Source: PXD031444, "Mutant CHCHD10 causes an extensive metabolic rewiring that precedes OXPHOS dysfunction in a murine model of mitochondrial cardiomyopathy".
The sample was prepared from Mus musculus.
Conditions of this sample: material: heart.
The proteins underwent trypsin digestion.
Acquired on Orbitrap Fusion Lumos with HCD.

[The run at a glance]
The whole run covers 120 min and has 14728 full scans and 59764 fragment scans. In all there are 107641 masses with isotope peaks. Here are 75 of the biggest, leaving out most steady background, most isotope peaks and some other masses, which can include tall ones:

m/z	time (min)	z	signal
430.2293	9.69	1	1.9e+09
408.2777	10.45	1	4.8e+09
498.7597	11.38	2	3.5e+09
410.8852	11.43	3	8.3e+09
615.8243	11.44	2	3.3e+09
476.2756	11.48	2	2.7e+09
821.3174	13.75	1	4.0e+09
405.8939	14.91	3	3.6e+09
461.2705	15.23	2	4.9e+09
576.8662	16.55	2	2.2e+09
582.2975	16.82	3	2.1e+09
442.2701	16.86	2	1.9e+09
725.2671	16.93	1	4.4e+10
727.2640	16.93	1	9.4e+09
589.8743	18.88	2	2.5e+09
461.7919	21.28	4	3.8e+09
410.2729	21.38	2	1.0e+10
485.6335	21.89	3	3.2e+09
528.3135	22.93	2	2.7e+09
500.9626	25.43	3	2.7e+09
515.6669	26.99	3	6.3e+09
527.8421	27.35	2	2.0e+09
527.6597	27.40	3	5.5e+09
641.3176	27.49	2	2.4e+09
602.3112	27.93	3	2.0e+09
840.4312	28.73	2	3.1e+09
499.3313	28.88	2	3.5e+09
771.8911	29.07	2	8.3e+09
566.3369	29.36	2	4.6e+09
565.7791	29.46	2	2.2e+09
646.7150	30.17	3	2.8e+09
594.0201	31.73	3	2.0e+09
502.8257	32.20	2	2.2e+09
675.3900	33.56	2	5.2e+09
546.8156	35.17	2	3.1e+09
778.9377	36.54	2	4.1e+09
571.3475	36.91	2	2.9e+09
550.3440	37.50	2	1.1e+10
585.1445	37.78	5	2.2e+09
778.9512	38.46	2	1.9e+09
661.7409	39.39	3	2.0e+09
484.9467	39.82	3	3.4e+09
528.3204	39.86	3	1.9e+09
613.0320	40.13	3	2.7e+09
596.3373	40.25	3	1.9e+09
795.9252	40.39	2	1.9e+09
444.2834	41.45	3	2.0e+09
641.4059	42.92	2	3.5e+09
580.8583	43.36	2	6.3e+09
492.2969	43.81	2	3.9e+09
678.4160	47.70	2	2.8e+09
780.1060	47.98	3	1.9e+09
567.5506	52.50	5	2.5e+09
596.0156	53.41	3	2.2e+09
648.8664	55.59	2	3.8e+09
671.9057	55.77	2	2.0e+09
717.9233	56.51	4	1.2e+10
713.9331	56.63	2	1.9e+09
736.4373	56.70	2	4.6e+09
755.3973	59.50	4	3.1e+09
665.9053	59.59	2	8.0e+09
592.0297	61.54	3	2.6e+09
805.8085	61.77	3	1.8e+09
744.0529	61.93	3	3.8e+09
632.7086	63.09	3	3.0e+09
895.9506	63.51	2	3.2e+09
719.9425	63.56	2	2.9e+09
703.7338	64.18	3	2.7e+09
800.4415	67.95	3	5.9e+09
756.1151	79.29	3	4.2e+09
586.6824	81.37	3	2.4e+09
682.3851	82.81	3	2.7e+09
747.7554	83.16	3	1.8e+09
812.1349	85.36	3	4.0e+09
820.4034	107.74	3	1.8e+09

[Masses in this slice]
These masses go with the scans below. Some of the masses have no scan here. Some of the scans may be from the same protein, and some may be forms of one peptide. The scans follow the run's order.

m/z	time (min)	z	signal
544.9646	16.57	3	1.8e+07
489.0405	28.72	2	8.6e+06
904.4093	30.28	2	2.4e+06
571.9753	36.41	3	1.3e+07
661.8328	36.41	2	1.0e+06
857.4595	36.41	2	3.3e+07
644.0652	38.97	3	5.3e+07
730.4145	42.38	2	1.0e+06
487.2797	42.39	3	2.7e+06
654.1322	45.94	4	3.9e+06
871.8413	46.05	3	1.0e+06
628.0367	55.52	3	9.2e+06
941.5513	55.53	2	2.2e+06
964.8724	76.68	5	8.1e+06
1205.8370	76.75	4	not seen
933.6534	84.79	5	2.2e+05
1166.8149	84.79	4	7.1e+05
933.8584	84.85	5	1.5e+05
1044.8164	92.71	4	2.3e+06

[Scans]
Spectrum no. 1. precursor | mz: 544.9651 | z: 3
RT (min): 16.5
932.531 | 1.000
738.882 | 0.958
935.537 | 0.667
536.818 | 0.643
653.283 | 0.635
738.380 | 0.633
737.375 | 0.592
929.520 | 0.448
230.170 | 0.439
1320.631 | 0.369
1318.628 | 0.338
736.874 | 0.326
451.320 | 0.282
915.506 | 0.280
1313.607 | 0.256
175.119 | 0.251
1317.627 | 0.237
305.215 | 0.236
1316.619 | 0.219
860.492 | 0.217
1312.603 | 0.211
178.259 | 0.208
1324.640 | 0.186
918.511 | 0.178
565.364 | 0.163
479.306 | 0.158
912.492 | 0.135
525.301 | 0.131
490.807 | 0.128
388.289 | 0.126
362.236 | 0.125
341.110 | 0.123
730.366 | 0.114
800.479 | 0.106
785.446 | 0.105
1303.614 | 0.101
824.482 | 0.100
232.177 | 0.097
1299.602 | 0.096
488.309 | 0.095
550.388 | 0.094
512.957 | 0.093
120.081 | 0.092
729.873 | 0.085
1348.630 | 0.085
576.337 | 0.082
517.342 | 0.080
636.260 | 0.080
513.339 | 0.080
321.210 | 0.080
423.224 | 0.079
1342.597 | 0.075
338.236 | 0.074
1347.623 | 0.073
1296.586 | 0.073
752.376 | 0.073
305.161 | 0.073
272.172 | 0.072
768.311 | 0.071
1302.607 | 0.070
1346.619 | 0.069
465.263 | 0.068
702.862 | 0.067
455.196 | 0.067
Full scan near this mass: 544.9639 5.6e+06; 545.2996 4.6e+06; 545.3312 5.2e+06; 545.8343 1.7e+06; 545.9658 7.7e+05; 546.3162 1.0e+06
Interpreted peaks: immonium F at 120.08; y1 at 175.12; y2-NH3 at 305.16; cleaved tag at 305.22; b3²⁺ at 490.81; b5²⁺ at 576.34; y5-NH3 at 636.26; y5 at 653.28; y6 at 768.31
Leading candidate: (tmtpro)-QK(tmtpro)DNGC(cam)FR (prob. 90%)

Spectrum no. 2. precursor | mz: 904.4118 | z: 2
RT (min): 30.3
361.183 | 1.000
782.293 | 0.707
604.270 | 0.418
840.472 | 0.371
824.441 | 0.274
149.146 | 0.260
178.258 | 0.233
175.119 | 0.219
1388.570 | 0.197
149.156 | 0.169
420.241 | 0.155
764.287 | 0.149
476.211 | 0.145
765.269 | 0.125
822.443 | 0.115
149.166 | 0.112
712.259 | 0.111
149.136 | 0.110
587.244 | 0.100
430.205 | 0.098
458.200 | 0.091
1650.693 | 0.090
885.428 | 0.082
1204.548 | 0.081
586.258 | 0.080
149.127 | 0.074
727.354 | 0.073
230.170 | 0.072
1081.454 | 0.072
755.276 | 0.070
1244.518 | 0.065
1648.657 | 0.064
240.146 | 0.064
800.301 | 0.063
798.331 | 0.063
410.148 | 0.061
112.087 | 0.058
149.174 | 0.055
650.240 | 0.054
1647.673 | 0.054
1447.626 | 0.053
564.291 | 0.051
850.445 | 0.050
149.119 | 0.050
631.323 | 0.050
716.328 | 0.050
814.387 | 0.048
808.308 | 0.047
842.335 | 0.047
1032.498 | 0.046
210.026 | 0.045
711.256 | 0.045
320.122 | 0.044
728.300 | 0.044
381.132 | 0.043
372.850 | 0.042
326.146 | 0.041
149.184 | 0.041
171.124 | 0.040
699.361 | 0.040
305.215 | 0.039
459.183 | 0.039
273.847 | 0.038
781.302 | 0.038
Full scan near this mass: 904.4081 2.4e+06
Interpreted peaks: immonium R-NH3 at 112.09; y1 at 175.12; cleaved tag at 305.22; internal FGD at 320.12; y3 at 361.18; b1 at 420.24; y4-H2O at 458.20; y4-NH3 at 459.18; y4 at 476.21; b3 at 564.29; y5-H2O at 586.26; y5-NH3 at 587.24; y5 at 604.27; a4 at 699.36; b4 at 727.35; b5 at 814.39; b6 at 885.43; b7 at 1032.50; y10 at 1081.45; b9 at 1204.55; y11 at 1244.52; y13 at 1388.57; b11 at 1447.63
Leading candidate: (tmtpro)-DGSYSAFGDQN(deam)GER (prob. 99%)

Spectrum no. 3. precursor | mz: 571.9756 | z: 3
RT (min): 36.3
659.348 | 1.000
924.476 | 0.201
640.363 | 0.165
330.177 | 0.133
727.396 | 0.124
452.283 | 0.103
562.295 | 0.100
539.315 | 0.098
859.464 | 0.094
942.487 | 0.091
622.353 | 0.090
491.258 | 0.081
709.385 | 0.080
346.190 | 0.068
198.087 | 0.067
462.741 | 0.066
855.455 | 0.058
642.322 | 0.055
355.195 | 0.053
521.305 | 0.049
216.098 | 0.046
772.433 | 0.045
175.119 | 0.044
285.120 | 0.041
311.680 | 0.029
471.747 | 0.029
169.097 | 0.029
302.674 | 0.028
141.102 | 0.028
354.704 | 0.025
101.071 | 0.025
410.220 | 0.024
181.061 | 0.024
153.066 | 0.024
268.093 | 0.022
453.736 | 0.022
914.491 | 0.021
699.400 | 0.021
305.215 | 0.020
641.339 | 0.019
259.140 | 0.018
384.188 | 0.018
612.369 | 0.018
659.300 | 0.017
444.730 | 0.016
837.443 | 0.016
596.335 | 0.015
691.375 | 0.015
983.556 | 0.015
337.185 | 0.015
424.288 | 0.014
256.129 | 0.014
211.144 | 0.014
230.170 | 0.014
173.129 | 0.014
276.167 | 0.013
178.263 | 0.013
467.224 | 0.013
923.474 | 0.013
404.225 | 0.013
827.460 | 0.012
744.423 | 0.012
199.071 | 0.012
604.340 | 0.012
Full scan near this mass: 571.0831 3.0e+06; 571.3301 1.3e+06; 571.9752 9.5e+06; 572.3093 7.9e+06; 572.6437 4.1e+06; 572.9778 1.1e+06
Interpreted peaks: immonium Q at 101.07; internal PA-CO at 141.10; internal PA at 169.10; y1 at 175.12; internal SQ-H2O at 198.09; internal LP at 211.14; internal SQ at 216.10; internal PAS at 256.13; y2-NH3 at 259.14; y2 at 276.17; cleaved tag at 305.22; y6²⁺ at 330.18; internal PASQ at 384.19; y3 at 404.23; a1 at 424.29; b1 at 452.28; y4 at 491.26; b2-H2O at 521.31; b2 at 539.32; y5 at 562.30; a3 at 612.37; b3-H2O at 622.35; b3 at 640.36; y6-H2O at 641.34; y6-NH3 at 642.32; y6 at 659.35; a4 at 699.40; b4-H2O at 709.39; b4 at 727.40; y7 at 772.43; a5 at 827.46; b5-H2O at 837.44; b5 at 855.46; y8 at 859.46; a6 at 914.49; b6-H2O at 924.48; b6 at 942.49
Leading candidate: (tmtpro)-FSTSQSLPASQTR (prob. 99%)

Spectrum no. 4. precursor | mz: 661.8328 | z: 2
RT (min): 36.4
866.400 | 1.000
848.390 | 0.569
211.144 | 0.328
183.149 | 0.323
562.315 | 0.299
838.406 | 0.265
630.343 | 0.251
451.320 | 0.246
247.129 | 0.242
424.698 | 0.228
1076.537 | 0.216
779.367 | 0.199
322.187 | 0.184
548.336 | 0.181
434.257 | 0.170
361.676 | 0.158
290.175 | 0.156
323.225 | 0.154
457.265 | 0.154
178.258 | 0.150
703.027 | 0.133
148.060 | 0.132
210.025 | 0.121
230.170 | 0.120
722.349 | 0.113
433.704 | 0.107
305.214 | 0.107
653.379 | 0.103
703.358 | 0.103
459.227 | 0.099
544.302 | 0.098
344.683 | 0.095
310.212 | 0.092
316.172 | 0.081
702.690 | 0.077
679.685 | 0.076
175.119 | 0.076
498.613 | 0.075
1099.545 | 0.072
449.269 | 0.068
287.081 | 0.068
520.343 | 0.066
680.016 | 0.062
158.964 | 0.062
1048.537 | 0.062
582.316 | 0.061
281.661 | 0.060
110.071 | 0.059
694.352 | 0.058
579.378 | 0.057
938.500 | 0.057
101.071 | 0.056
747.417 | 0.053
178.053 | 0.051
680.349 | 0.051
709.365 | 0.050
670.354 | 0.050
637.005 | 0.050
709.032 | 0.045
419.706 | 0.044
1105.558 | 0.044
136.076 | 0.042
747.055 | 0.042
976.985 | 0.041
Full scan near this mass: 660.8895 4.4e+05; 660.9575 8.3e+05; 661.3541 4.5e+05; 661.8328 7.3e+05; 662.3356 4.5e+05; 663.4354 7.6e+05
Interpreted peaks: immonium Q at 101.07; y1 at 148.06; y2 at 247.13; cleaved tag at 305.21; internal PLV at 310.21; b1 at 434.26; y4 at 457.27; y5 at 544.30; b2 at 562.32; a3 at 694.35; b3 at 722.35; b4 at 779.37; a5 at 838.41; b5-H2O at 848.39; b5 at 866.40; a7 at 1048.54; b7 at 1076.54
Leading candidate: (tmtpro)-EQC(cam)GSPLVE (prob. 99%)

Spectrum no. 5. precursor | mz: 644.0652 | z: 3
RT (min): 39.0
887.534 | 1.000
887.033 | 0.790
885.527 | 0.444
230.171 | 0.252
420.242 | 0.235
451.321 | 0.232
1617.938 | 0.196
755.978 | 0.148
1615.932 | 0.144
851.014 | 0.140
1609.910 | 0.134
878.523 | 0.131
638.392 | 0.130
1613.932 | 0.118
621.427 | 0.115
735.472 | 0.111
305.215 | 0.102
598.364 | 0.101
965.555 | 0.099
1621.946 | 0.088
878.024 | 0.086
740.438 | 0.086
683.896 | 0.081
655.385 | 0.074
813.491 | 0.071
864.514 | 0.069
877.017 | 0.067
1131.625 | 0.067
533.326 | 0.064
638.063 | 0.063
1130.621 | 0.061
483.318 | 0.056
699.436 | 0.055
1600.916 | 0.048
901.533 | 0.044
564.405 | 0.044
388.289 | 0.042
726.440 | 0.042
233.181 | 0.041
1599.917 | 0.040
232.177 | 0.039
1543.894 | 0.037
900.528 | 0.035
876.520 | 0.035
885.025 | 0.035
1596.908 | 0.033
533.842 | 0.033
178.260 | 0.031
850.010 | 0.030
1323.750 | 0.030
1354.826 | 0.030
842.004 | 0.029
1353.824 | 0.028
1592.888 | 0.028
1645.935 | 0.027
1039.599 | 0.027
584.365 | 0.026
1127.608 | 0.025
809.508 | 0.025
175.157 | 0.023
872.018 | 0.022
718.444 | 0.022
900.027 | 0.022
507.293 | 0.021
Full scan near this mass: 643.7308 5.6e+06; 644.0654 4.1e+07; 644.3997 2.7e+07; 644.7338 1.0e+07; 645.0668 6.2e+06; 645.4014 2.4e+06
Interpreted peaks: cleaved tag at 305.22; b1 at 420.24; y1 at 451.32; b3²⁺ at 483.32; b2 at 533.33; b4²⁺ at 533.84; y2 at 564.41; b5²⁺ at 598.36; y3 at 621.43; parent-H2O³⁺ at 638.06; parent-NH3³⁺ at 638.39; b6²⁺ at 655.39; b7²⁺ at 683.90; y7²⁺ at 699.44; y4-NH3 at 718.44; y4 at 735.47; b8²⁺ at 740.44; y8²⁺ at 755.98; y5 at 864.51; y6 at 965.56
Leading candidate: (tmtpro)-DIK(tmtpro)TENGLK(tmtpro) (prob. 99%)

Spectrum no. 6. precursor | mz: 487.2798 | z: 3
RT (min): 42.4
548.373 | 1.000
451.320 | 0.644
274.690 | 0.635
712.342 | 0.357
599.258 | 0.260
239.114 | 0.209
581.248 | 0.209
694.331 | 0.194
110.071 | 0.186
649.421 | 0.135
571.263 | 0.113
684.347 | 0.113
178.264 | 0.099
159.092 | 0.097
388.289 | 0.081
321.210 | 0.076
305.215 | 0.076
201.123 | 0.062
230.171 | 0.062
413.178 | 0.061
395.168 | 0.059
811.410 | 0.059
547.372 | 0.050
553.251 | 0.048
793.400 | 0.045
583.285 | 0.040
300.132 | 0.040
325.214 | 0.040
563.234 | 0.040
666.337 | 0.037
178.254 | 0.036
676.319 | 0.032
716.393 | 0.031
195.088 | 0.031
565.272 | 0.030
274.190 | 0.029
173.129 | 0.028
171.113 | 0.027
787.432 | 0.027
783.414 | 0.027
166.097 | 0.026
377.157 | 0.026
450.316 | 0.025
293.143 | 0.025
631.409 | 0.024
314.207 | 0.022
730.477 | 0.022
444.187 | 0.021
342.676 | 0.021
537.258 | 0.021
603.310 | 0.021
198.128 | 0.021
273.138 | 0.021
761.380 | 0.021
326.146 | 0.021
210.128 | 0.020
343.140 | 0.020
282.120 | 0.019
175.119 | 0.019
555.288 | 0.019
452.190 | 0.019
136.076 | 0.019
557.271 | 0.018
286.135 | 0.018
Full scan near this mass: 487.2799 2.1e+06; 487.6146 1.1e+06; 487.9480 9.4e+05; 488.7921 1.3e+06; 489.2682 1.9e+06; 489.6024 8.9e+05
Interpreted peaks: immonium H at 110.07; immonium W at 159.09; internal VT-CO at 173.13; internal VT at 201.12; b2 at 239.11; y2²⁺ at 274.69; b5²⁺ at 300.13; cleaved tag at 305.22; internal LVT at 314.21; y3²⁺ at 325.21; b3 at 326.15; b4-H2O at 395.17; b4 at 413.18; y1 at 451.32; y2 at 548.37; a5 at 571.26; b5-H2O at 581.25; b5 at 599.26; y3-H2O at 631.41; y3 at 649.42; a6 at 684.35; b6-H2O at 694.33; b6 at 712.34; y4-H2O at 730.48; a7 at 783.41; b7-H2O at 793.40; b7 at 811.41
Leading candidate: HTSSWLVTPK(tmtpro) (prob. 99%)

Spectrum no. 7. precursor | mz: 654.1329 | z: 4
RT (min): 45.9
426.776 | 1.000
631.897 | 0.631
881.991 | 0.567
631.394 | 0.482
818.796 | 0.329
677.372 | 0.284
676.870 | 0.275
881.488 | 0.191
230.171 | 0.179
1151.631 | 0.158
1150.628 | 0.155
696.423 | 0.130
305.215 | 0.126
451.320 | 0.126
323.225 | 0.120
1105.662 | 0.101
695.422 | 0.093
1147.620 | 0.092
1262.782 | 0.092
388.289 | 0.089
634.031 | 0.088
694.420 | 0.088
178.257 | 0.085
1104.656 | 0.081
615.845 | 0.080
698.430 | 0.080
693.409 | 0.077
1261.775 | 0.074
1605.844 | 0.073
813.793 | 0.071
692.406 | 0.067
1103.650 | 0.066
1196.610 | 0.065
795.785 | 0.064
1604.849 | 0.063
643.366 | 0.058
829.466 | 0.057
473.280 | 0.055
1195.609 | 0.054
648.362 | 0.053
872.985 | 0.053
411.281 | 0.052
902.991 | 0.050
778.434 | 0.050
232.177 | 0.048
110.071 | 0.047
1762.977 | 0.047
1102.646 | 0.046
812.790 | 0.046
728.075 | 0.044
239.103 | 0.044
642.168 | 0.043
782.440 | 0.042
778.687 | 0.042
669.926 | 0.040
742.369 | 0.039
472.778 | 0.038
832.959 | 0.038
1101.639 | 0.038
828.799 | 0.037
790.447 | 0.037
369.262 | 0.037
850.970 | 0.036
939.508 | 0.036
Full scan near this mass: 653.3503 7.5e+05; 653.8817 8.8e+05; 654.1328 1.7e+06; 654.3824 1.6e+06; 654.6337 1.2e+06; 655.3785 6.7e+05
Interpreted peaks: cleaved tag at 305.22; b1²⁺ at 369.26; y4²⁺ at 411.28; b2²⁺ at 426.78; y1 at 451.32; y8²⁺ at 631.39; y8²⁺+i at 631.90; b7²⁺ at 676.87; b7²⁺+i at 677.37; y12²⁺ at 832.96; y13²⁺ at 881.49; y8 at 1261.78; y8+i at 1262.78
Leading candidate: (tmtpro)-K(tmtpro)DPSSNDPLTETIRK(tmtpro) (prob. 90%)

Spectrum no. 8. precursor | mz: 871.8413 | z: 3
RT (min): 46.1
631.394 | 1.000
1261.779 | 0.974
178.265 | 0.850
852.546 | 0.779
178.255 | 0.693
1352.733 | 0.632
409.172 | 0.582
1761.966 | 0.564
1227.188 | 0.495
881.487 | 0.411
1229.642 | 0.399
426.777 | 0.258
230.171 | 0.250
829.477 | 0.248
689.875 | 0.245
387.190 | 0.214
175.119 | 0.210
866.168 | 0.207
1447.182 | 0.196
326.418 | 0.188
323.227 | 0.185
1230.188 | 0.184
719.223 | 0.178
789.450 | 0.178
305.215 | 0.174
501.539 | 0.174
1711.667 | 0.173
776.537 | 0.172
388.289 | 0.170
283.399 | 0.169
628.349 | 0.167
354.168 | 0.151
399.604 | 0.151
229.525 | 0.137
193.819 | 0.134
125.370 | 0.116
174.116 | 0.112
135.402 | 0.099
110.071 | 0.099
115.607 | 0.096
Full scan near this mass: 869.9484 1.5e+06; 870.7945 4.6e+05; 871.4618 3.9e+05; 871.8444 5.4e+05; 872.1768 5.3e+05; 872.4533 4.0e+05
The same neutral mass as scan 7, at another charge and at about the same time. Shared peaks include scan 7's b2²⁺, y8, y8²⁺ and y13²⁺.
Interpreted peaks: cleaved tag at 305.22; b2²⁺ at 426.78; y8²⁺ at 631.39; y11²⁺ at 789.45; b2 at 852.55; parent-NH3³⁺ at 866.17; y13²⁺ at 881.49; y8 at 1261.78; b7 at 1352.73; y13 at 1761.97
Leading candidate: (tmtpro)-K(tmtpro)DPSSNDPLTETIRK(tmtpro) (prob. 60%)

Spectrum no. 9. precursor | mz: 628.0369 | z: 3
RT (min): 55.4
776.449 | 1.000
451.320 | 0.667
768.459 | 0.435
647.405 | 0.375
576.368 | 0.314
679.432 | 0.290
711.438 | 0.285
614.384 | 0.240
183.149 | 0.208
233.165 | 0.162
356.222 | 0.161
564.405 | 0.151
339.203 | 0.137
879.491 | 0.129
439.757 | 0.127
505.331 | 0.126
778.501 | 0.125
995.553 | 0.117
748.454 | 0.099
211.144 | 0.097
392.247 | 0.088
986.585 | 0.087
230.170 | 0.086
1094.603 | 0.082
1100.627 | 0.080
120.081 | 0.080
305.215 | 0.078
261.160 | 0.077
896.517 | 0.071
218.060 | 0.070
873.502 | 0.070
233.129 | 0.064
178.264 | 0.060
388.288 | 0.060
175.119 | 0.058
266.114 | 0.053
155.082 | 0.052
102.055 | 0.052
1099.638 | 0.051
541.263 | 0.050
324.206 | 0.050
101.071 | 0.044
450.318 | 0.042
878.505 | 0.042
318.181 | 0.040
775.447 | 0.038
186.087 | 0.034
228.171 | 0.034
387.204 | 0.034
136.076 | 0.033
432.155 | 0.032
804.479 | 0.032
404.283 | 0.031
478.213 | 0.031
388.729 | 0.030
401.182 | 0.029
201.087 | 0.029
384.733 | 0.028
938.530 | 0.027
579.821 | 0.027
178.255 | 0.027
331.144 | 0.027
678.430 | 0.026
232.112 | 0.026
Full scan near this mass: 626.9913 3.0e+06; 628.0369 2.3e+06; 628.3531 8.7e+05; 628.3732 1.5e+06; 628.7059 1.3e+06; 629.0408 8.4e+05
Interpreted peaks: immonium Q at 101.07; immonium E at 102.06; immonium Y at 136.08; internal GP at 155.08; internal PI-CO at 183.15; internal QG at 186.09; internal AE at 201.09; internal PI at 211.14; cleaved tag at 305.22; internal PIQ at 339.20; y3²⁺ at 356.22; y4²⁺ at 384.73; b1 at 392.25; y1 at 451.32; b2 at 505.33; b3 at 576.37; y2 at 614.38; b4 at 647.41; y3 at 711.44; a5 at 748.45; y4 at 768.46; b5 at 776.45; b6 at 873.50; y5-NH3 at 879.49; y5 at 896.52; b7 at 986.59
Leading candidate: (tmtpro)-SLAAEPIQGPYK(tmtpro) (prob. 99%)

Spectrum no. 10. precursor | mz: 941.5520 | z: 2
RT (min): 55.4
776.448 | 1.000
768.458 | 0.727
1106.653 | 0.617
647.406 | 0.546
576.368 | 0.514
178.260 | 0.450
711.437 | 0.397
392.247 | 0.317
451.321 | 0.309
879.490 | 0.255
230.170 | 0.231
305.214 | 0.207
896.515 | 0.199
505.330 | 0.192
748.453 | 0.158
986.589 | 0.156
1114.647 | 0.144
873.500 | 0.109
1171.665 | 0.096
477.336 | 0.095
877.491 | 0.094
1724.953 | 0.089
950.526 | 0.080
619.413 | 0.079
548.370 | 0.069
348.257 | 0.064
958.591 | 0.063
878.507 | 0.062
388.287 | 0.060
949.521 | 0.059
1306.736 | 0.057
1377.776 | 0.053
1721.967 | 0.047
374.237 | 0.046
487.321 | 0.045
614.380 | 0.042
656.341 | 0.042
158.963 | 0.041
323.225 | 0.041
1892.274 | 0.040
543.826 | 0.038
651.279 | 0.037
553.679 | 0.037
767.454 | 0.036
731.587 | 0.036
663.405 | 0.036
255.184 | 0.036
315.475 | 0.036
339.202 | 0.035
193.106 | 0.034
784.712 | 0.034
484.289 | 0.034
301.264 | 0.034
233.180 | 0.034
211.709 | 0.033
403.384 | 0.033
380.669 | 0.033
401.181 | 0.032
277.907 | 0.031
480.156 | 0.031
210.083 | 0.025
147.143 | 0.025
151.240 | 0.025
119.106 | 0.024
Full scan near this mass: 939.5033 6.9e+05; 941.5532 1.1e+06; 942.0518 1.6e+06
The same neutral mass as scan 9, at another charge and at about the same time. Shared peaks include that scan's b5, b6, b7, y1, y2, y3, y4 and y5.
Interpreted peaks: cleaved tag at 305.21; internal PIQ at 339.20; b1 at 392.25; y1 at 451.32; a2 at 477.34; b2-H2O at 487.32; b2 at 505.33; a3 at 548.37; b3 at 576.37; y2 at 614.38; a4 at 619.41; b4 at 647.41; internal PIQGPY at 656.34; y3 at 711.44; a5 at 748.45; y4 at 768.46; b5 at 776.45; b6 at 873.50; y5-NH3 at 879.49; y5 at 896.52; a7 at 958.59; b7 at 986.59; y7 at 1106.65; b8 at 1114.65; b9 at 1171.67; y9 at 1306.74; y10 at 1377.78
Leading candidate: (tmtpro)-SLAAEPIQGPYK(tmtpro) (prob. 99%)

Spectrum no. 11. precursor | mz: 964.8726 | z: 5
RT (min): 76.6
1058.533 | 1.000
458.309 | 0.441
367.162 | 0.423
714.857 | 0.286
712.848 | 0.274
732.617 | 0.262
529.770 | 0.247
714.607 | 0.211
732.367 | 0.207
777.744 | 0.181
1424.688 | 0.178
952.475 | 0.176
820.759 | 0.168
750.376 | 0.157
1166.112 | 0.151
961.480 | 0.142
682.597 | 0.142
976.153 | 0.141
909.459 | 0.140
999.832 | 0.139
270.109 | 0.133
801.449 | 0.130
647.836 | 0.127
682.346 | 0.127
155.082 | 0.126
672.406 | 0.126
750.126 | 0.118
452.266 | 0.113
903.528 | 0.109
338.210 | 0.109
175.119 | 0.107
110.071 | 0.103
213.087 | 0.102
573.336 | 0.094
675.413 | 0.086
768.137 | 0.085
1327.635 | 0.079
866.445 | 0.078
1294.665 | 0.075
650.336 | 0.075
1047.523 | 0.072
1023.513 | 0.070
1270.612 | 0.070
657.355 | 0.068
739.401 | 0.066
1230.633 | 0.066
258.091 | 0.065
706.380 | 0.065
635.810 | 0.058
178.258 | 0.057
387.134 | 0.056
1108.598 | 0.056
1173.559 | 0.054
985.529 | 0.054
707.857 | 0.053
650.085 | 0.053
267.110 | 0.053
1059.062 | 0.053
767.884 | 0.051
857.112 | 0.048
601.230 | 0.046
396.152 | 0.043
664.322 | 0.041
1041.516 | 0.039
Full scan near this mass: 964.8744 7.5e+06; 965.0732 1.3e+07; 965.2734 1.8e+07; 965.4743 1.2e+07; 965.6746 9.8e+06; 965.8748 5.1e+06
Interpreted peaks: immonium H at 110.07; internal PG at 155.08; y1 at 175.12; internal PD at 213.09; internal PC(cam) at 258.09; internal EH at 267.11; internal GPD at 270.11; b3²⁺ at 338.21; internal PGPD at 367.16; internal PC(cam)E at 387.13; internal EHE at 396.15; b5²⁺ at 452.27; y4 at 458.31; y9²⁺ at 529.77; y5 at 573.34; internal PC(cam)EVD at 601.23; y11²⁺ at 635.81; b8²⁺ at 647.84; b11³⁺ at 657.36; y12²⁺ at 664.32; y6 at 672.41; b3 at 675.41; b12³⁺ at 706.38; y13²⁺ at 712.85; b13³⁺ at 739.40; b14³⁺ at 777.74; y7 at 801.45; b15³⁺ at 820.76; b16³⁺ at 866.45; b5 at 903.53; b17³⁺ at 909.46; b18³⁺ at 952.48; y8 at 961.48; b19³⁺ at 976.15; b11²⁺ at 985.53; b20³⁺ at 999.83; b21³⁺ at 1023.51; y9 at 1058.53; b12²⁺ at 1059.06; b13²⁺ at 1108.60; b14²⁺ at 1166.11; y10 at 1173.56; b15²⁺ at 1230.63; y11 at 1270.61; b8 at 1294.67; y12 at 1327.64; y13 at 1424.69
Leading candidate: (tmtpro)-RVDIDEFDENK(tmtpro)FVDEHEEAAAAAGEPGPDPC(cam)EVDGLLR (prob. 99%)

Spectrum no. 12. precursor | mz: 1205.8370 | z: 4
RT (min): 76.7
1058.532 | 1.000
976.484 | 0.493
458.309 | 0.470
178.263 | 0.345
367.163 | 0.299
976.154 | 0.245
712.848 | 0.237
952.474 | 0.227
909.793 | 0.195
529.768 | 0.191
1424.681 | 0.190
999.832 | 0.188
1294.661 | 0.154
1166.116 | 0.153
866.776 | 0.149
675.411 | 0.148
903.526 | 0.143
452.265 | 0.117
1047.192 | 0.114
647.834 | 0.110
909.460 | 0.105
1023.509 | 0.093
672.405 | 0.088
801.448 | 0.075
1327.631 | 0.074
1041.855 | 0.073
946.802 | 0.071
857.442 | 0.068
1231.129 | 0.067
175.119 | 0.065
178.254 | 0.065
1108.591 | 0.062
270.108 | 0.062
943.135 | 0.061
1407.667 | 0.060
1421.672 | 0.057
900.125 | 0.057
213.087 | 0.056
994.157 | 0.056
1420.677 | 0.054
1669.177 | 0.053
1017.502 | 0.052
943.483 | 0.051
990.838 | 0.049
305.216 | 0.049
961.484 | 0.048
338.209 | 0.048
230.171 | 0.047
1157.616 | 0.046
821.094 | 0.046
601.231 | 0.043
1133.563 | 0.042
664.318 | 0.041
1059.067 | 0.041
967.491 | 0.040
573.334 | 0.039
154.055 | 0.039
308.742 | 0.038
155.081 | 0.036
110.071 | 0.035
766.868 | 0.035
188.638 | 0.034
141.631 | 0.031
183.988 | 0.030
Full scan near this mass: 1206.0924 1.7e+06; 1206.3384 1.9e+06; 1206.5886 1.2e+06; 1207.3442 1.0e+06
The same neutral mass as scan 11, in a different charge state and at about the same time. Recurring here: that scan's y7, y8, y9, y9²⁺, y12, y12²⁺, y13 and y13²⁺.
Interpreted peaks: immonium H at 110.07; internal PG at 155.08; y1 at 175.12; internal PD at 213.09; internal GPD at 270.11; cleaved tag at 305.22; b3²⁺ at 338.21; internal PGPD at 367.16; b5²⁺ at 452.27; y4 at 458.31; y9²⁺ at 529.77; y5 at 573.33; internal PC(cam)EVD at 601.23; b8²⁺ at 647.83; y12²⁺ at 664.32; y6 at 672.41; b3 at 675.41; y13²⁺ at 712.85; y7 at 801.45; b5 at 903.53; b17³⁺ at 909.46; b17³⁺+i at 909.79; b18³⁺ at 952.47; y8 at 961.48; b19³⁺ at 976.15; b19³⁺+i at 976.48; b20³⁺ at 999.83; b21³⁺ at 1023.51; b22³⁺ at 1047.19; y9 at 1058.53; b12²⁺ at 1059.07; b13²⁺ at 1108.59; b14²⁺ at 1166.12; b8 at 1294.66; y12 at 1327.63; y13-NH3 at 1407.67; y13 at 1424.68
Leading candidate: (tmtpro)-RVDIDEFDENK(tmtpro)FVDEHEEAAAAAGEPGPDPC(cam)EVDGLLR (prob. 99%)

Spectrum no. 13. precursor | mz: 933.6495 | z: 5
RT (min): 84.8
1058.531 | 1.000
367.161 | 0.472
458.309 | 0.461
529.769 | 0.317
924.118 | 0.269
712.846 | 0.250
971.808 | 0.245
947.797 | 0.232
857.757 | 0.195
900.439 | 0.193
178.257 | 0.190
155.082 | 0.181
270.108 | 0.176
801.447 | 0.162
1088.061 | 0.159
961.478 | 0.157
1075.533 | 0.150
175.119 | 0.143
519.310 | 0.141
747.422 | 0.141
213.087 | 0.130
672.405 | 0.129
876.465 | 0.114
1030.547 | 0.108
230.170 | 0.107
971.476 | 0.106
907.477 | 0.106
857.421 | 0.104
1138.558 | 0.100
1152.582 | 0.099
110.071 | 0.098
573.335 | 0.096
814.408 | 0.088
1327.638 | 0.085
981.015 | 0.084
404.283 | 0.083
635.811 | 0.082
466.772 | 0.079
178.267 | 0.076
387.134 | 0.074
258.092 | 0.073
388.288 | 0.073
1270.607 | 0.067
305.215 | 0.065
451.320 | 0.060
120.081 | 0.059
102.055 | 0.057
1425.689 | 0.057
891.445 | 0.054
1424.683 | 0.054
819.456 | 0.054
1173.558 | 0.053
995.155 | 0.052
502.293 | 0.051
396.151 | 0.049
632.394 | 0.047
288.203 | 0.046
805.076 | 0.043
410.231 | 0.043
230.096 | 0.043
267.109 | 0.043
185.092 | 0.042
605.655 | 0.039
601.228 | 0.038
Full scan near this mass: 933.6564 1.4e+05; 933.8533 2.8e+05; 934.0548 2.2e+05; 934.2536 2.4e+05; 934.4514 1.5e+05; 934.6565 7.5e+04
Compared with scan 12, this peptide measures about 156.11 Da lighter. Recurring here: that scan's y6, y7, y8, y9, y9²⁺, y12, y13 and y13²⁺. Shifted by that mass, divided by the ion's charge: scan 12's b3 to 519.31 (b2 here), b5 to 747.42 (b4 here), b8 to 1138.56 (b7 here), b12²⁺ to 981.02 (b11²⁺ here), b13²⁺ to 1030.55 (b12²⁺ here).
Interpreted peaks: immonium E at 102.06; immonium H at 110.07; immonium F at 120.08; internal PG at 155.08; y1 at 175.12; internal PD-CO at 185.09; internal PD at 213.09; internal PC(cam)-CO at 230.10; internal PC(cam) at 258.09; internal EH at 267.11; internal GPD at 270.11; y2 at 288.20; cleaved tag at 305.22; internal PGPD at 367.16; internal PC(cam)E at 387.13; internal EHE at 396.15; b1 at 404.28; y4 at 458.31; b2 at 519.31; y9²⁺ at 529.77; y5 at 573.34; internal PC(cam)EVD at 601.23; b3 at 632.39; y11²⁺ at 635.81; y6 at 672.41; y13²⁺ at 712.85; b4 at 747.42; y7 at 801.45; b15³⁺ at 814.41; b16³⁺ at 857.42; b16³⁺+i at 857.76; b5 at 876.47; b17³⁺ at 900.44; b10²⁺ at 907.48; b18³⁺ at 924.12; b19³⁺ at 947.80; y8 at 961.48; b20³⁺ at 971.48; b20³⁺+i at 971.81; b11²⁺ at 981.02; b21³⁺ at 995.16; b12²⁺ at 1030.55; y9 at 1058.53; b13²⁺ at 1088.06; b7 at 1138.56; b14²⁺ at 1152.58; y10 at 1173.56; y11 at 1270.61; y12 at 1327.64; y13 at 1424.68; y13+i at 1425.69
Leading candidate: (tmtpro)-VDIDEFDENK(tmtpro)FVDEHEEAAAAAGEPGPDPC(cam)EVDGLLR (prob. 99%)

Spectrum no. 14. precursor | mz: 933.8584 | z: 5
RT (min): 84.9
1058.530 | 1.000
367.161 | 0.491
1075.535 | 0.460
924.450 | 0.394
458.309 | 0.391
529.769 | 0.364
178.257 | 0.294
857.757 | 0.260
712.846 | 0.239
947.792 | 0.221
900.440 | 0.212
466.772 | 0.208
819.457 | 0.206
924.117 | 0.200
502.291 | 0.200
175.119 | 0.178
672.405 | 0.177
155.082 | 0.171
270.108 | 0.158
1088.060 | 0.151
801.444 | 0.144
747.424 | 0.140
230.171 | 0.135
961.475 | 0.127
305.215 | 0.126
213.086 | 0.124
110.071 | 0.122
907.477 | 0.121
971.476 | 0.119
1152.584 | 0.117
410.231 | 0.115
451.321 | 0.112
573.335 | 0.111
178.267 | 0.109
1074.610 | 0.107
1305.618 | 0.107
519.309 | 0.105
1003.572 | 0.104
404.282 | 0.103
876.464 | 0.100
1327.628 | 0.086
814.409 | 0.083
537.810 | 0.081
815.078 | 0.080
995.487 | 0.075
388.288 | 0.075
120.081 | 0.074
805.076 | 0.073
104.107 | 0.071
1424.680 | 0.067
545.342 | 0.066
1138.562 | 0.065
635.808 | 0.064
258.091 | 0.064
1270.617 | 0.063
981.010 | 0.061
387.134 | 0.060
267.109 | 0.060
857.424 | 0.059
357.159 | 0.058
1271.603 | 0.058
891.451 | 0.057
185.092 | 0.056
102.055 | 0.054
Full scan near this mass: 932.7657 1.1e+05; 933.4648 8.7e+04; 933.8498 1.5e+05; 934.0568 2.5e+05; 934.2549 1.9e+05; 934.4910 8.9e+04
Interpreted peaks: immonium E at 102.06; immonium H at 110.07; immonium F at 120.08; internal PG at 155.08; y1 at 175.12; internal PD-CO at 185.09; internal PD at 213.09; internal PC(cam) at 258.09; internal EH at 267.11; internal GPD at 270.11; cleaved tag at 305.22; internal PGPD at 367.16; internal PC(cam)E at 387.13; b1 at 404.28; y4 at 458.31; b2 at 519.31; y9²⁺ at 529.77; y5 at 573.34; y11²⁺ at 635.81; y6 at 672.41; y13²⁺ at 712.85; b4 at 747.42; y7 at 801.44; b15³⁺ at 814.41; b16³⁺ at 857.42; b16³⁺+i at 857.76; b5 at 876.46; b17³⁺ at 900.44; b10²⁺ at 907.48; b18³⁺ at 924.12; b18³⁺+i at 924.45; b19³⁺ at 947.79; y8 at 961.48; b20³⁺ at 971.48; b11²⁺ at 981.01; y9 at 1058.53; b13²⁺ at 1088.06; b7 at 1138.56; b14²⁺ at 1152.58; y11 at 1270.62; y12 at 1327.63; y13 at 1424.68
Leading candidate: (tmtpro)-VDIDEFDENK(tmtpro)FVDEHEEAAAAAGEPGPDPC(cam)EVDGLLR via the M+1 peak (prob. 90%)

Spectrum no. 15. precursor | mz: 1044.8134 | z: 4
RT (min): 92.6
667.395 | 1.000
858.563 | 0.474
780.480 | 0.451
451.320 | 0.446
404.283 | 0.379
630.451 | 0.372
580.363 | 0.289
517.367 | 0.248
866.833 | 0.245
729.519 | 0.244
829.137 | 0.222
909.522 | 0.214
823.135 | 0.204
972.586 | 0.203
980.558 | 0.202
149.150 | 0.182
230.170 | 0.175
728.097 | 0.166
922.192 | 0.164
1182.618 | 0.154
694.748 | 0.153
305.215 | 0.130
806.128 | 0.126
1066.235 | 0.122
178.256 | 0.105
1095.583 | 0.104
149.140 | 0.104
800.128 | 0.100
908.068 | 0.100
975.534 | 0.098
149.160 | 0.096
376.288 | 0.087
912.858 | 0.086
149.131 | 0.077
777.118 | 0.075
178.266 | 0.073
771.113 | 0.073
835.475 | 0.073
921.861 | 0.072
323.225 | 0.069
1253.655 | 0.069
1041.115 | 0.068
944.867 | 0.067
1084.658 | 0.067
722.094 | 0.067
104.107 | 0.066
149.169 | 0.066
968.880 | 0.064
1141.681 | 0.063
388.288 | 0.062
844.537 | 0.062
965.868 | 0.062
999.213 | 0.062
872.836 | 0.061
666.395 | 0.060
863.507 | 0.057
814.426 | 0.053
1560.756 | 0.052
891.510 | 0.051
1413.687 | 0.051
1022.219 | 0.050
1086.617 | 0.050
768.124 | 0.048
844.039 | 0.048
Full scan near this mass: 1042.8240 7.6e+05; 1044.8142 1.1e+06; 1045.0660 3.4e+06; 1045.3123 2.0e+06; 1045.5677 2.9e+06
Interpreted peaks: cleaved tag at 305.22; a1 at 376.29; b1 at 404.28; y1 at 451.32; b2 at 517.37; y2 at 580.36; b3 at 630.45; y3 at 667.40; b14³⁺ at 728.10; b4 at 729.52; b15³⁺ at 777.12; y4 at 780.48; b16³⁺ at 806.13; b10²⁺ at 844.04; b10²⁺+i at 844.54; b5 at 858.56; b18³⁺ at 872.84; y5-H2O at 891.51; b11²⁺ at 908.07; y5 at 909.52; b19³⁺ at 921.86; b19³⁺+i at 922.19; b12²⁺ at 972.59; y6 at 980.56; b13²⁺ at 1041.12; b23³⁺ at 1066.24; b7 at 1084.66; y7 at 1095.58; b8 at 1141.68; y8 at 1182.62; y9 at 1253.66; y10 at 1413.69; y11 at 1560.76
Leading candidate: (tmtpro)-VLIVEPEGIK(tmtpro)QEHTFSSLFC(cam)ASDAEISEK(tmtpro) (prob. 99%)

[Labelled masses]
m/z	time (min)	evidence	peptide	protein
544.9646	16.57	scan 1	(tmtpro)-QK(tmtpro)DNGC(cam)FR	Mug1 (or a close relative)
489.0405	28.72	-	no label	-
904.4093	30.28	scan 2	(tmtpro)-DGSYSAFGDQN(deam)GER	Mug1 (or a close relative)
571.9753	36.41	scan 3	(tmtpro)-FSTSQSLPASQTR	Mug1
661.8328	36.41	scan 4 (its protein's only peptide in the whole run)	(tmtpro)-EQC(cam)GSPLVE	Prelid2 (rests on one peptide)
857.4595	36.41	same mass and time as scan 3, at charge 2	(tmtpro)-FSTSQSLPASQTR	Mug1
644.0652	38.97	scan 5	(tmtpro)-DIK(tmtpro)TENGLK(tmtpro)	Mug1 (or a close relative)
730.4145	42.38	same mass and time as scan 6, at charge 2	HTSSWLVTPK(tmtpro)	Mug1 (or a close relative)
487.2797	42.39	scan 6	HTSSWLVTPK(tmtpro)	Mug1 (or a close relative)
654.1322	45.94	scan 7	(tmtpro)-K(tmtpro)DPSSNDPLTETIRK(tmtpro)	Mug1
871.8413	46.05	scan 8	(tmtpro)-K(tmtpro)DPSSNDPLTETIRK(tmtpro) (uncertain)	Mug1, if the peptide is right
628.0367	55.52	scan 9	(tmtpro)-SLAAEPIQGPYK(tmtpro)	Mug1 (or a close relative)
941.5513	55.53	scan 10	(tmtpro)-SLAAEPIQGPYK(tmtpro)	Mug1 (or a close relative)
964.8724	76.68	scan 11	(tmtpro)-RVDIDEFDENK(tmtpro)FVDEHEEAAAAAGEPGPDPC(cam)EVDGLLR	Arpc5l
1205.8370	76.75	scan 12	(tmtpro)-RVDIDEFDENK(tmtpro)FVDEHEEAAAAAGEPGPDPC(cam)EVDGLLR	Arpc5l
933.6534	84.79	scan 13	(tmtpro)-VDIDEFDENK(tmtpro)FVDEHEEAAAAAGEPGPDPC(cam)EVDGLLR	Arpc5l
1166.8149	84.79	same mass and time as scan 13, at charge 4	(tmtpro)-VDIDEFDENK(tmtpro)FVDEHEEAAAAAGEPGPDPC(cam)EVDGLLR	Arpc5l
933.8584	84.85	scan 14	(tmtpro)-VDIDEFDENK(tmtpro)FVDEHEEAAAAAGEPGPDPC(cam)EVDGLLR via the M+1 peak	Arpc5l
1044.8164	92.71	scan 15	(tmtpro)-VLIVEPEGIK(tmtpro)QEHTFSSLFC(cam)ASDAEISEK(tmtpro)	Mug1

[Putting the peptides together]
- Scans 1, 2, 3, 5, 6, 7, 9, 10 and 15: 8 peptides of Murinoglobulin-1 (Mug1, P28665). These scans cover residues 180-188, 193-204, 564-576, 721-735, 856-865, 904-932, 1024-1037 and 1076-1083 of its 1476 residues. 5 of the peptides could also come from a close relative. Scan 8 may belong here too.
- Scans 11, 12, 13 and 14: 2 peptides of Actin-related protein 2/3 complex subunit 5-like protein (Arpc5l, Q9D898). These scans cover residues 12-49 of its 153 residues.